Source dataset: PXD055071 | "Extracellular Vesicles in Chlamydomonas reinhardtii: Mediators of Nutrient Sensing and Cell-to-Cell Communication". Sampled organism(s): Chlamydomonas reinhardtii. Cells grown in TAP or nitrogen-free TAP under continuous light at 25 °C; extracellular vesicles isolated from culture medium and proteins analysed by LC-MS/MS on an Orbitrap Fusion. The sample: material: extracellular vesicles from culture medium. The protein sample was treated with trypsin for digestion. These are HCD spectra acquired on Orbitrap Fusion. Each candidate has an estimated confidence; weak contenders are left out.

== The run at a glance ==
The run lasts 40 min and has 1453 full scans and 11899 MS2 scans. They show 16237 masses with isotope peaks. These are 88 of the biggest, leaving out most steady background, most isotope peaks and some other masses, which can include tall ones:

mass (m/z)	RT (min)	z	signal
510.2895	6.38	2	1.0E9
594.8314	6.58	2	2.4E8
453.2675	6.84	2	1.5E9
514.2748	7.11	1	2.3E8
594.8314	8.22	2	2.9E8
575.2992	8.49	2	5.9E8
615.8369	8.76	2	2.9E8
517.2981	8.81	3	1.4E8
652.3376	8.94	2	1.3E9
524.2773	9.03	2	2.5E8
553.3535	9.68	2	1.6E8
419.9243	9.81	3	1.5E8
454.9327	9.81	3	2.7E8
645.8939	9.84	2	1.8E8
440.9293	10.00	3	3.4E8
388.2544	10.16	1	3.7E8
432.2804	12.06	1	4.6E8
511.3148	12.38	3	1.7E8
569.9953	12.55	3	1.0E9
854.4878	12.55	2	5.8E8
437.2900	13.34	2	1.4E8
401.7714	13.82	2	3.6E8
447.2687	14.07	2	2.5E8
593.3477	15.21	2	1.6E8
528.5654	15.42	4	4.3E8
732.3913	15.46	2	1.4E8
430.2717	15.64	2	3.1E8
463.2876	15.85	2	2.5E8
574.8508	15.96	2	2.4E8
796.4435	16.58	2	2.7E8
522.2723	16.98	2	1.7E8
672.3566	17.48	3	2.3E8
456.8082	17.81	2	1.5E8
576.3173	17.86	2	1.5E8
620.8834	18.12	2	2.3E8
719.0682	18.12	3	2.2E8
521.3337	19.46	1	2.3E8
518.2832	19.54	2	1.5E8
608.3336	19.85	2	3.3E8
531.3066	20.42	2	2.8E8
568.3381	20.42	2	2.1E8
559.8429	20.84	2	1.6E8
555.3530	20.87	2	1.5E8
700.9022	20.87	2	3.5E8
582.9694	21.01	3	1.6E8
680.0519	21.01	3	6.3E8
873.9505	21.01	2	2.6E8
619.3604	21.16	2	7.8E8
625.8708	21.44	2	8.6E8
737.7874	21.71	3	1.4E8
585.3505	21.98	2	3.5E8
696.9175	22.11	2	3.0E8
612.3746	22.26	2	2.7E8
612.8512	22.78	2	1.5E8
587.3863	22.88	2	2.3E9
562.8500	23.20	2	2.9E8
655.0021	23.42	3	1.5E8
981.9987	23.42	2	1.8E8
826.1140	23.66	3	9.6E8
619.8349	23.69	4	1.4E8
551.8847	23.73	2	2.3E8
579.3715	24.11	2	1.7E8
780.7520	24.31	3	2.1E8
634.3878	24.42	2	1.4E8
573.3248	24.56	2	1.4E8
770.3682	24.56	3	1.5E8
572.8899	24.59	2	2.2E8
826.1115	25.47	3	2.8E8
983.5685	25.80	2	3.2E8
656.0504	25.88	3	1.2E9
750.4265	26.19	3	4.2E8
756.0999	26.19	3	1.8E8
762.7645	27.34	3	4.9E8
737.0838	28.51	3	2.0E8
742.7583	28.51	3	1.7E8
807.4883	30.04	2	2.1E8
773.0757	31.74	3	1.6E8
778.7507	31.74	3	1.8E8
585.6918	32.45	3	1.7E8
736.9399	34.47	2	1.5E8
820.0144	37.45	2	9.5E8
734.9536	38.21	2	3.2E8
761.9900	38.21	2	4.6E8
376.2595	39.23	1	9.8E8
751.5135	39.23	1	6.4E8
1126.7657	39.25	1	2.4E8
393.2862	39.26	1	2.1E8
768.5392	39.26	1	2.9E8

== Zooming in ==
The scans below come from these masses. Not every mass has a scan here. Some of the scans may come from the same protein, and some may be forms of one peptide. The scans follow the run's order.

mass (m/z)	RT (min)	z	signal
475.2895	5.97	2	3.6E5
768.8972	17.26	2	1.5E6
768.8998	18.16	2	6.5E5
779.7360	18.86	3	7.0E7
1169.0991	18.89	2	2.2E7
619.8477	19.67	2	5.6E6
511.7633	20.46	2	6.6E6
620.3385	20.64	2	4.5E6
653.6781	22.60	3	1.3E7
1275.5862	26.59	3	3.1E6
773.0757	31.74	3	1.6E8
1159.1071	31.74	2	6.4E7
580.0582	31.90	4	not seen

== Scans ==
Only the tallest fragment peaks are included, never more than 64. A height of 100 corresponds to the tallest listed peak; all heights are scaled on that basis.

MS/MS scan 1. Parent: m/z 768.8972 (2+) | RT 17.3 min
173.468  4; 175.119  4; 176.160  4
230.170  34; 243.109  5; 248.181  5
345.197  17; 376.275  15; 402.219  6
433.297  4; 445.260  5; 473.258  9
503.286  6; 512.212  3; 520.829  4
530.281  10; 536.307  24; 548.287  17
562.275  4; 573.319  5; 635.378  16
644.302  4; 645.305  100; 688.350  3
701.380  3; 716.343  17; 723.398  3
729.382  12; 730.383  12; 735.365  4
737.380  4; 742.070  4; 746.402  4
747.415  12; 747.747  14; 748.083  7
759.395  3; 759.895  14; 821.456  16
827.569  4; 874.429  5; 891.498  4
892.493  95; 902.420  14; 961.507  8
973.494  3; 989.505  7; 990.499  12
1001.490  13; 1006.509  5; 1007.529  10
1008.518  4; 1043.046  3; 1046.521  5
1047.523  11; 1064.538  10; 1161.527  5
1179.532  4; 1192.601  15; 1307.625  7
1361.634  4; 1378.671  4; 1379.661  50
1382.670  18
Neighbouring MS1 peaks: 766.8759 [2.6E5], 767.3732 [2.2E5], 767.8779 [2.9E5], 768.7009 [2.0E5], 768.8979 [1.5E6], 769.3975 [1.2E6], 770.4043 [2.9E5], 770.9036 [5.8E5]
Interpretation: [TMT6plex]-DGAGN[Deamidated]AWVC[Carbamidomethyl]K[TMT6plex]
P(correct): 99%
Protein: Carbonic anhydrase 1 (CAH1, P20507)
Peak assignments:
230.170 intact tag
345.197 b1
376.275 y1
402.219 b2
445.260 a3
473.258 b3
530.281 b4
536.307 y2
635.378 y3
645.305 b5
688.350 a6
716.343 b6
759.895 prec-H2O++
821.456 y4
874.429 a7
892.493 y5
902.420 b7
973.494 a8
990.499 y6-NH3
1001.490 b8
1007.529 y6
1047.523 y7-NH3
1064.538 y7
1161.527 b9
1192.601 y9

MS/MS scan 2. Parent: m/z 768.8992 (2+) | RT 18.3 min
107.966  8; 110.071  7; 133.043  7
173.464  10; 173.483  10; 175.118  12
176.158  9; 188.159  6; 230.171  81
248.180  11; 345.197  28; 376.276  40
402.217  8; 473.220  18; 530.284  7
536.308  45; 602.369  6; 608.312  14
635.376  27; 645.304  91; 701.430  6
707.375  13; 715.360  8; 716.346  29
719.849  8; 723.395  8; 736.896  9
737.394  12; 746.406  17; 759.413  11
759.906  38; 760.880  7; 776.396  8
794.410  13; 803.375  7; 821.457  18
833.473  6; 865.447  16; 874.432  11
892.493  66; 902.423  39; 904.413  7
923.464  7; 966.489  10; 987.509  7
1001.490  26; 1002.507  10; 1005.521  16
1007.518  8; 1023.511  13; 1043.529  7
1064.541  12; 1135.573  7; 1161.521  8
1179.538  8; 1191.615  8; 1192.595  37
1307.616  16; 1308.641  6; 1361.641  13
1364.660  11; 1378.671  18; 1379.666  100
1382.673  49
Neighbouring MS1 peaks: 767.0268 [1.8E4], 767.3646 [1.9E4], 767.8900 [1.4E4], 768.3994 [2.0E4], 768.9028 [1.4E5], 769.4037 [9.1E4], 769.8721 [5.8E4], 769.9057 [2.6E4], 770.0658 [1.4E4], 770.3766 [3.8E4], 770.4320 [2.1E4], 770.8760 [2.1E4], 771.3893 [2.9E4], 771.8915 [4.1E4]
The same precursor as scan 1. Shared peaks include that scan's y1, y2, y3, y4, y5, y6, y7 and y9.
Interpretation: [TMT6plex]-DGAGN[Deamidated]AWVC[Carbamidomethyl]K[TMT6plex]
P(correct): 99%
Protein: Carbonic anhydrase 1 (CAH1, P20507)
Peak assignments:
133.043 imm. C(cam)
230.171 intact tag
345.197 b1
376.276 y1
402.217 b2
530.284 b4
536.308 y2
635.376 y3
645.304 b5
716.346 b6
821.457 y4
874.432 a7
892.493 y5
902.423 b7
1001.490 b8
1007.518 y6
1064.541 y7
1135.573 y8
1161.521 b9
1192.595 y9

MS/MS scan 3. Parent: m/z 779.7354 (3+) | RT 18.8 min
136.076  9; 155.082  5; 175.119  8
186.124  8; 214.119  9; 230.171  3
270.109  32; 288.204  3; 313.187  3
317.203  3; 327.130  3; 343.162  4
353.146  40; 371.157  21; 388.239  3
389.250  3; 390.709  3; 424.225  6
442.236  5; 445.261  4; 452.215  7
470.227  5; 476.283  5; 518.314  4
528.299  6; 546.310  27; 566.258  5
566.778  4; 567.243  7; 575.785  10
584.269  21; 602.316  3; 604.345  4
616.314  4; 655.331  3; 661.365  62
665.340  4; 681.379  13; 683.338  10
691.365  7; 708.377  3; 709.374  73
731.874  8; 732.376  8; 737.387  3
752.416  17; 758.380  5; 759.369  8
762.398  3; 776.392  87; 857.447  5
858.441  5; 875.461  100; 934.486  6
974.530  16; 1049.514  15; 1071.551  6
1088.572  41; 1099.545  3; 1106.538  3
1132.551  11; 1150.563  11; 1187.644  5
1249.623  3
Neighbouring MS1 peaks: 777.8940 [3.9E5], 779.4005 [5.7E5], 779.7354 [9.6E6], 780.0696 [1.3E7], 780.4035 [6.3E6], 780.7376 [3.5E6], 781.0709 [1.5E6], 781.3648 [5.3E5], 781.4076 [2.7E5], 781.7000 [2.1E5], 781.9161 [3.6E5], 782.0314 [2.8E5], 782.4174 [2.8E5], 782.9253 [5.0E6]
Interpretation: [TMT6plex]-SAGTYAPGDTVNVVN[Deamidated]GQSTLR
P(correct): 99%
Protein: Uncharacterized protein (CHLRE_18g750047v5, A0A2K3CNK7)
Peak assignments:
136.076 imm. Y
155.082 internal-PG
175.119 y1
186.124 y3-H2O++
214.119 internal-VN
230.171 intact tag
270.109 internal-PGD
288.204 y2
313.187 internal-VNV
317.203 b1
371.157 internal-PGDT
388.239 b2
389.250 y3
445.261 b3
470.227 internal-PGDTV
476.283 y4
518.314 a4
528.299 b4-H2O
546.310 b4
584.269 internal-PGDTVN
604.345 y5
661.365 y6
681.379 a5
691.365 b5-H2O
709.374 b5
758.380 y7-H2O
759.369 y7-NH3
762.398 b6-H2O
776.392 y7
857.447 y8-H2O
858.441 y8-NH3
875.461 y8
934.486 b8
974.530 y9
1049.514 b9
1071.551 y10-NH3
1088.572 y10
1132.551 b10-H2O
1150.563 b10
1187.644 y11
1249.623 b11

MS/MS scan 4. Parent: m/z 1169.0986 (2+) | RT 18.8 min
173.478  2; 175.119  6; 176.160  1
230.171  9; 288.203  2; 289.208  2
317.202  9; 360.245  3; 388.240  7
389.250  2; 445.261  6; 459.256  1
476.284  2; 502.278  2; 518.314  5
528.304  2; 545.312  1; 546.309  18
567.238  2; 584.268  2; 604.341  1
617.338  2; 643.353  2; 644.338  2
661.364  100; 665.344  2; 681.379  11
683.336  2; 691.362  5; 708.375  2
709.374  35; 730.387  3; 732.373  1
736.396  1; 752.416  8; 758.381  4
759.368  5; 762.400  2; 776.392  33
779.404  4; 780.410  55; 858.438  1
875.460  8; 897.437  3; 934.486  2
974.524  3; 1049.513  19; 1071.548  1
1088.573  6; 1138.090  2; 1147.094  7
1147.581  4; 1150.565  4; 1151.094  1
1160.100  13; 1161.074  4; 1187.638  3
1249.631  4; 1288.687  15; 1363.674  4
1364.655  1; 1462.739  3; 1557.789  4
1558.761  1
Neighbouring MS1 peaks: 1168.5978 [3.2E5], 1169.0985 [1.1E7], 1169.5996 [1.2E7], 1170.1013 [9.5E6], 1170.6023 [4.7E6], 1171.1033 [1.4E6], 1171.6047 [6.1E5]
The same neutral mass as scan 3, at another charge and at about the same time. The peaks in common include scan 3's y4, y5, y6, y7, y8, y9, y10 and y11.
Interpretation: [TMT6plex]-SAGTYAPGDTVNVVN[Deamidated]GQSTLR
P(correct): 99%
Protein: Uncharacterized protein (CHLRE_18g750047v5, A0A2K3CNK7)
Peak assignments:
175.119 y1
230.171 intact tag
288.203 y2
289.208 a1
317.202 b1
360.245 a2
388.240 b2
389.250 y3
445.261 b3
459.256 y4-NH3
476.284 y4
518.314 a4
528.304 b4-H2O
546.309 b4
584.268 internal-PGDTVN
604.341 y5
643.353 y6-H2O
644.338 y6-NH3
661.364 y6
681.379 a5
691.362 b5-H2O
709.374 b5
752.416 a6
758.381 y7-H2O
759.368 y7-NH3
762.400 b6-H2O
776.392 y7
779.404 y15++
780.410 b6
858.438 y8-NH3
875.460 y8
934.486 b8
974.524 y9
1049.513 b9
1071.548 y10-NH3
1088.573 y10
1150.565 b10
1160.100 prec-H2O++
1187.638 y11
1249.631 b11
1288.687 y12
1363.674 b12
1462.739 b13
1557.789 y15

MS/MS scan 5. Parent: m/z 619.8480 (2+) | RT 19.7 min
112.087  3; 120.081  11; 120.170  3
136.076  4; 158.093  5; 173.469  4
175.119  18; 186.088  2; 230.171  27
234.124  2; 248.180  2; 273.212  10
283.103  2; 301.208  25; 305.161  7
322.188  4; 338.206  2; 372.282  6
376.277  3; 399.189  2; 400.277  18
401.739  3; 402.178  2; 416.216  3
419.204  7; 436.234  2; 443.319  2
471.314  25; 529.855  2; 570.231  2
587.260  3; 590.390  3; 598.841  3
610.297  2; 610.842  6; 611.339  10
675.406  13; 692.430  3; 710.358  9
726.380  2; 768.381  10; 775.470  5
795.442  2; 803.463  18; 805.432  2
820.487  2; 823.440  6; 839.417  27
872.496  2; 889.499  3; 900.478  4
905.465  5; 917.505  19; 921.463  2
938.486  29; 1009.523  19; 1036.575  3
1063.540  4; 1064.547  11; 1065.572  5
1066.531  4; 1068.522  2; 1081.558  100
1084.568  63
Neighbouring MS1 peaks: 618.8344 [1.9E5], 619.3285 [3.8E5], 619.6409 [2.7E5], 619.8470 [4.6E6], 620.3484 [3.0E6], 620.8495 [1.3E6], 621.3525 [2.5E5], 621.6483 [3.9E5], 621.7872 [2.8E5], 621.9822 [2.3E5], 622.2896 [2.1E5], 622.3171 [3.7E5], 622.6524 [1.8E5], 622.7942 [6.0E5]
Interpretation: [TMT6plex]-AVAFGQNFR
P(correct): 99%
Protein: Carbonic anhydrase 1 (CAH1, P20507)
Peak assignments:
112.087 imm. R-NH3
120.081 imm. F
158.093 y1-NH3
175.119 y1
186.088 internal-GQ
230.171 intact tag
273.212 a1
301.208 b1
305.161 y2-NH3
322.188 y2
372.282 a2
400.277 b2
419.204 y3-NH3
436.234 y3
443.319 a3
471.314 b3
610.842 prec-H2O++
611.339 prec-NH3++
675.406 b5
768.381 y6
775.470 a6
803.463 b6
839.417 y7
900.478 b7-NH3
917.505 b7
921.463 y8-NH3
938.486 y8

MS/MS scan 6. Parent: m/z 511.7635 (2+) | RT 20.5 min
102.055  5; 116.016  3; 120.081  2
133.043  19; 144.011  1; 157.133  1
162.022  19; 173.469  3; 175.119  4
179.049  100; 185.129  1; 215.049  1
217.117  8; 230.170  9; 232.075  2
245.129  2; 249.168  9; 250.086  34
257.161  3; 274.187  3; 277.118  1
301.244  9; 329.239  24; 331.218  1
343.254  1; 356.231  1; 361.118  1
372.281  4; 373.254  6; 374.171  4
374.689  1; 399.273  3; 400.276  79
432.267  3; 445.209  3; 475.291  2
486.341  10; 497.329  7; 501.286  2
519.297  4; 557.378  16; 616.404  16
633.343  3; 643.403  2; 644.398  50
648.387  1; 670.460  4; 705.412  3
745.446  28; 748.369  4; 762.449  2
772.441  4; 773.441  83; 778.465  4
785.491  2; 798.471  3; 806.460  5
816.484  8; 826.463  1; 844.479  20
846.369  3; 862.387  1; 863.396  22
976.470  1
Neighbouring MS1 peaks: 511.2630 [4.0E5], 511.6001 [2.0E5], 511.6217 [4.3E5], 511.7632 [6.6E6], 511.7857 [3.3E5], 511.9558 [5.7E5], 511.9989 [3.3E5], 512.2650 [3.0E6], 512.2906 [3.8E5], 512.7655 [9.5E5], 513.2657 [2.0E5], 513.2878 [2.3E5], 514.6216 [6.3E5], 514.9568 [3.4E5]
Interpretation: [TMT6plex]-VAPFEAC[Carbamidomethyl]
P(correct): 99%
Protein: Uncharacterized protein (CHLRE_18g750047v5, A0A2K3CNK7)
Peak assignments:
102.055 imm. E
120.081 imm. F
133.043 imm. C(cam)
179.049 y1
230.170 intact tag
232.075 y2-H2O
245.129 internal-PF
250.086 y2
277.118 internal-FE
301.244 a1
329.239 b1
361.118 y3-H2O
372.281 a2
374.171 internal-PFE
400.276 b2
445.209 internal-APFE
497.329 b3
616.404 a4
644.398 b4
745.446 a5
773.441 b5
816.484 a6
826.463 b6-H2O
844.479 b6

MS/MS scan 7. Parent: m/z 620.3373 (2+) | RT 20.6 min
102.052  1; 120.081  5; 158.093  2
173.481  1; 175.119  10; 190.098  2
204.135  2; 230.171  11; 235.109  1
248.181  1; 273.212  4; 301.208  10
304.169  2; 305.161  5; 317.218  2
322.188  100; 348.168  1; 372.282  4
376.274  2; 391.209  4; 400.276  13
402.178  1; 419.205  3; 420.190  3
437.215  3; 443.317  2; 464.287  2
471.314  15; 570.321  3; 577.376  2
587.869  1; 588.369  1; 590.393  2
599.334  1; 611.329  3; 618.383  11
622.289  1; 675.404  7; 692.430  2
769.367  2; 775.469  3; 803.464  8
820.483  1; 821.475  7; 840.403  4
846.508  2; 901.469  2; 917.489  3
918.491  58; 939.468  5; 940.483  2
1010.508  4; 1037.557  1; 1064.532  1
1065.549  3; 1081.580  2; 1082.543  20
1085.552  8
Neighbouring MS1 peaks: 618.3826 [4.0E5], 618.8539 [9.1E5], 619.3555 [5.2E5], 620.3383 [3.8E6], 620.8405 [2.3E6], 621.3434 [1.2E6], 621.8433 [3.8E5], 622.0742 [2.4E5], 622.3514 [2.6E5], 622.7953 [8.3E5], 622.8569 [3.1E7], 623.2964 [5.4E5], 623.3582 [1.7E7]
Against scan 5, the neutral mass is about 0.98 Da heavier. Shared peaks include that scan's b1, b2, b3, b5, b6, y1 and y2. Moved by the same mass: that scan's b7 to 918.491, y3 to 437.215, y6 to 769.367, y7 to 840.403, y8 to 939.468.
Interpretation: [TMT6plex]-AVAFGQN[Deamidated]FR
P(correct): 99%
Protein: Carbonic anhydrase 1 (CAH1, P20507)
Peak assignments:
120.081 imm. F
158.093 y1-NH3
175.119 y1
230.171 intact tag
273.212 a1
301.208 b1
305.161 y2-NH3
322.188 y2
372.282 a2
400.276 b2
419.205 y3-H2O
420.190 y3-NH3
437.215 y3
443.317 a3
471.314 b3
611.329 prec-H2O++
618.383 b4
622.289 y5
675.404 b5
769.367 y6
775.469 a6
803.464 b6
840.403 y7
901.469 b7-NH3
918.491 b7
939.468 y8
1037.557 a8
1065.549 b8

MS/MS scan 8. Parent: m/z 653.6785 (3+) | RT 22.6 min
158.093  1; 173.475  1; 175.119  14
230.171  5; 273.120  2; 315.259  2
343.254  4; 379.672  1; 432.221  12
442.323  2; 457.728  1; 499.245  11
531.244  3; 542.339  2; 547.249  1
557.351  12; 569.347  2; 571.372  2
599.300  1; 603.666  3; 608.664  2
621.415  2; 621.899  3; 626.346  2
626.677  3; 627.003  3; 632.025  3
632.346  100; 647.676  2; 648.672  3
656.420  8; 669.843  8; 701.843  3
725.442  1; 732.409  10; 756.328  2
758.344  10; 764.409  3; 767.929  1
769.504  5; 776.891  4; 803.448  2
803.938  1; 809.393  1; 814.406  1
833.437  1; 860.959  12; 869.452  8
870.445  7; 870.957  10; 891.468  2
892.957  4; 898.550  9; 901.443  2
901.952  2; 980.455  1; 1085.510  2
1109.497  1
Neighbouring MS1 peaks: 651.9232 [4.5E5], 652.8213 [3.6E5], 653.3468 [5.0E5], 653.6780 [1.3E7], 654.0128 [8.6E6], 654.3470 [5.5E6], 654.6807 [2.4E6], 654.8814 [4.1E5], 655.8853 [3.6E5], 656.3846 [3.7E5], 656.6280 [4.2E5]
Interpretation: [TMT6plex]-IVDVLEM[Oxidation]RPNDAADR
P(correct): 99%
Protein: Carbonic anhydrase 1 (CAH1, P20507)
Peak assignments:
158.093 y1-NH3
175.119 y1
230.171 intact tag
273.120 y2-NH3
315.259 a1
343.254 b1
379.672 y7++
432.221 y4
442.323 b2
457.728 y8++
499.245 y9-CH4SO++
531.244 y9++
547.249 y5
557.351 b3
632.346 prec-CH4SO+++
647.676 prec-H2O+++
656.420 b4
669.843 y12-CH4SO++
701.843 y12++
758.344 y7
764.409 b11++
769.504 b5
892.957 b14++
898.550 b6

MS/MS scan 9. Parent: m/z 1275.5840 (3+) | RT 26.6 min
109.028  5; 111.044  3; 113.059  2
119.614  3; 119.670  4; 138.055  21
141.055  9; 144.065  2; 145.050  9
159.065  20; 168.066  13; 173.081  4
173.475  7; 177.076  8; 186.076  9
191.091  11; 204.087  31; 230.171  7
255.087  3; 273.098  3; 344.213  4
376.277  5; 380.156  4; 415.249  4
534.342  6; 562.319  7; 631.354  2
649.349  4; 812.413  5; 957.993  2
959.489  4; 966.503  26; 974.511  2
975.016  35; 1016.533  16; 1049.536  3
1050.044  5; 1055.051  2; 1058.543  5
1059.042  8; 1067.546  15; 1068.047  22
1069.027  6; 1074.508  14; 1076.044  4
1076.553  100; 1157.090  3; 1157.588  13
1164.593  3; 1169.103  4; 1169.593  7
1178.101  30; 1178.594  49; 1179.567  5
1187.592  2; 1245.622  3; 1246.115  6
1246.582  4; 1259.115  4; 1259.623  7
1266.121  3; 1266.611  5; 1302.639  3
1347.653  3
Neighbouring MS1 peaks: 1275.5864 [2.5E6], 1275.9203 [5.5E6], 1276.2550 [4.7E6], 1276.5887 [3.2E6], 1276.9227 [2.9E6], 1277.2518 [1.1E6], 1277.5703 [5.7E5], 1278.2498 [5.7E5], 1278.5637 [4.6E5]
Interpretation: [TMT6plex]-NAFSYFDLNNGTK[TMT6plex] plus an N-glycan near 1874 Da; its composition is open, taking the precursor as the M+2 isotope peak
P(correct): 90%
Protein: Uncharacterized protein (CHLRE_18g750047v5, A0A2K3CNK7)
Peak assignments:
138.055 oxonium HexNAc fragment
144.065 oxonium HexNAc fragment
168.066 oxonium HexNAc-2H2O
186.076 oxonium HexNAc-H2O
204.087 oxonium HexNAc
230.171 intact tag
344.213 b1
376.277 y1
415.249 b2
534.342 y3
562.319 b3
631.354 y4-NH3
649.349 b4
812.413 b5
959.489 b6
975.016 Y0++
1074.508 b7
1076.553 Y1++
1169.593 b8-H2O
1178.101 Y2++
1178.594 Y2++ isotope
1187.592 b8
1259.115 Y3++
1259.623 Y3++ isotope

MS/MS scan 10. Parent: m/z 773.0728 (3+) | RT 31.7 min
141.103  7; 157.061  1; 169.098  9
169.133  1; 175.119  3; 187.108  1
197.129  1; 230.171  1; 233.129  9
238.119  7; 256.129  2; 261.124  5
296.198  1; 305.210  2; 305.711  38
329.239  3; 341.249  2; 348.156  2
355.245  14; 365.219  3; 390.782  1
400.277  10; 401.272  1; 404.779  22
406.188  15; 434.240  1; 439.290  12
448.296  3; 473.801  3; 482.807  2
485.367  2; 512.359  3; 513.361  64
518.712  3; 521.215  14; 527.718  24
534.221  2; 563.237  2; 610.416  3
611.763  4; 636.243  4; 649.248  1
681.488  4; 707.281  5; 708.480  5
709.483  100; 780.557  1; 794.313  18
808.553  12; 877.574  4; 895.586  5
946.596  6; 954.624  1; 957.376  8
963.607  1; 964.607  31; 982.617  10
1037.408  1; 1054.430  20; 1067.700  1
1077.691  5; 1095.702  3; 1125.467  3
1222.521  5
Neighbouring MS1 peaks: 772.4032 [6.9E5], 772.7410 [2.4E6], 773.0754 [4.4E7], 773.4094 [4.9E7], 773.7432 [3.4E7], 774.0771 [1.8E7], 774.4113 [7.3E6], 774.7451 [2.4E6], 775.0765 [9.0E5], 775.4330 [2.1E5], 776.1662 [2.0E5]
Interpretation: [TMT6plex]-VALPVVSSIPAPYSADDC[Carbamidomethyl]AR
P(correct): 99%
Protein: Uncharacterized protein (CHLRE_18g750047v5, A0A2K3CNK7)
Peak assignments:
141.103 internal-PA-CO
169.098 internal-PA
169.133 internal-PV-CO
175.119 y1
187.108 internal-VS
197.129 internal-PV
230.171 intact tag
233.129 internal-PY-CO
261.124 internal-PY
296.198 internal-PVV
329.239 b1
348.156 internal-PYS
400.277 b2
406.188 y3
485.367 a3
513.361 b3
518.712 y9-H2O++
521.215 y4
527.718 y9++
534.221 internal-PYSAD
563.237 y10++
610.416 b4
611.763 y11++
636.243 y5
649.248 internal-PYSADD
681.488 a5
707.281 y6
709.483 b5
780.557 a6
794.313 y7
808.553 b6
877.574 b7-H2O
895.586 b7
954.624 a8
957.376 y8
964.607 b8-H2O
982.617 b8
1037.408 y9-NH3
1054.430 y9
1067.700 a9
1077.691 b9-H2O
1095.702 b9
1125.467 y10
1222.521 y11

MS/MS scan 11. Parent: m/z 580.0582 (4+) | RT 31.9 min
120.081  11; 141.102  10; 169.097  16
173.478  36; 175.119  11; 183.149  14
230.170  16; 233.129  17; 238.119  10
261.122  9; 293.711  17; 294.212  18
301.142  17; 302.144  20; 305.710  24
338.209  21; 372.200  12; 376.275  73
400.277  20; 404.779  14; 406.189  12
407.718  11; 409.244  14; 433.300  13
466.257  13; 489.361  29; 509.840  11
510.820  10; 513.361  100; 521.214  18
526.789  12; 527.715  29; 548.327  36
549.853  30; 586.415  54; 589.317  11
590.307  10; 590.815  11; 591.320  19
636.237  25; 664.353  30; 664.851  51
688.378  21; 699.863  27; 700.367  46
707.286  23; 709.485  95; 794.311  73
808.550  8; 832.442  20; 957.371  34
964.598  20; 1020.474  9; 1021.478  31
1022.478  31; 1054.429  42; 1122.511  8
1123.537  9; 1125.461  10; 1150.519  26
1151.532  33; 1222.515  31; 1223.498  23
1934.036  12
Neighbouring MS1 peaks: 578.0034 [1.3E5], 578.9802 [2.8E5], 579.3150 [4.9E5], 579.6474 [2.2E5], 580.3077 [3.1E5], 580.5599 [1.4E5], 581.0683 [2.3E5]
The same neutral mass as scan 10, in a different charge state and at about the same time. Shared peaks include that scan's y5, y6, y7, y8, y9, y9++, y10 and y11.
Interpretation: [TMT6plex]-VALPVVSSIPAPYSADDC[Carbamidomethyl]AR
P(correct): 99%
Protein: Uncharacterized protein (CHLRE_18g750047v5, A0A2K3CNK7)
Peak assignments:
175.119 y1
230.170 intact tag
400.277 b2
406.189 y3
513.361 b3
521.214 y4
527.715 y9++
636.237 y5
707.286 y6
709.485 b5
794.311 y7
808.550 b6
957.371 y8
964.598 b8-H2O
1054.429 y9
1125.461 y10
1222.515 y11

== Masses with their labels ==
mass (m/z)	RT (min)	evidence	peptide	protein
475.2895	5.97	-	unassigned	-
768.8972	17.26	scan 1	[TMT6plex]-DGAGN[Deamidated]AWVC[Carbamidomethyl]K[TMT6plex]	CAH1
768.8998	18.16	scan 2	[TMT6plex]-DGAGN[Deamidated]AWVC[Carbamidomethyl]K[TMT6plex]	CAH1
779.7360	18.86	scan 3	[TMT6plex]-SAGTYAPGDTVNVVN[Deamidated]GQSTLR	Uncharacterized protein (A0A2K3CNK7)
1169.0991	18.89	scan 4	[TMT6plex]-SAGTYAPGDTVNVVN[Deamidated]GQSTLR	Uncharacterized protein (A0A2K3CNK7)
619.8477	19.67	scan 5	[TMT6plex]-AVAFGQNFR	CAH1
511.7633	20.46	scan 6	[TMT6plex]-VAPFEAC[Carbamidomethyl]	Uncharacterized protein (A0A2K3CNK7)
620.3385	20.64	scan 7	[TMT6plex]-AVAFGQN[Deamidated]FR	CAH1
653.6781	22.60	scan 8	[TMT6plex]-IVDVLEM[Oxidation]RPNDAADR	CAH1
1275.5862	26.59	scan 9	[TMT6plex]-NAFSYFDLNNGTK[TMT6plex], glycosylated (about 1874 Da of glycan, composition uncertain), taking the precursor as the M+2 isotope peak	Uncharacterized protein (A0A2K3CNK7)
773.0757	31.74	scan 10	[TMT6plex]-VALPVVSSIPAPYSADDC[Carbamidomethyl]AR	Uncharacterized protein (A0A2K3CNK7)
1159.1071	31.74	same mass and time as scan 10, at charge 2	[TMT6plex]-VALPVVSSIPAPYSADDC[Carbamidomethyl]AR	Uncharacterized protein (A0A2K3CNK7)
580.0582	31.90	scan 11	[TMT6plex]-VALPVVSSIPAPYSADDC[Carbamidomethyl]AR	Uncharacterized protein (A0A2K3CNK7)

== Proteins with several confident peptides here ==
- Scans 1, 2, 5, 7 and 8: 3 peptides of Carbonic anhydrase 1 (CAH1, P20507). These scans cover residues 53-62, 140-154 and 353-361 of its 377 residues.
- Scans 3, 4, 6, 9, 10 and 11: 4 peptides of Uncharacterized protein (CHLRE_18g750047v5, A0A2K3CNK7). These scans cover residues 59-71, 181-187, 200-220 and 462-481 of its 4534 residues.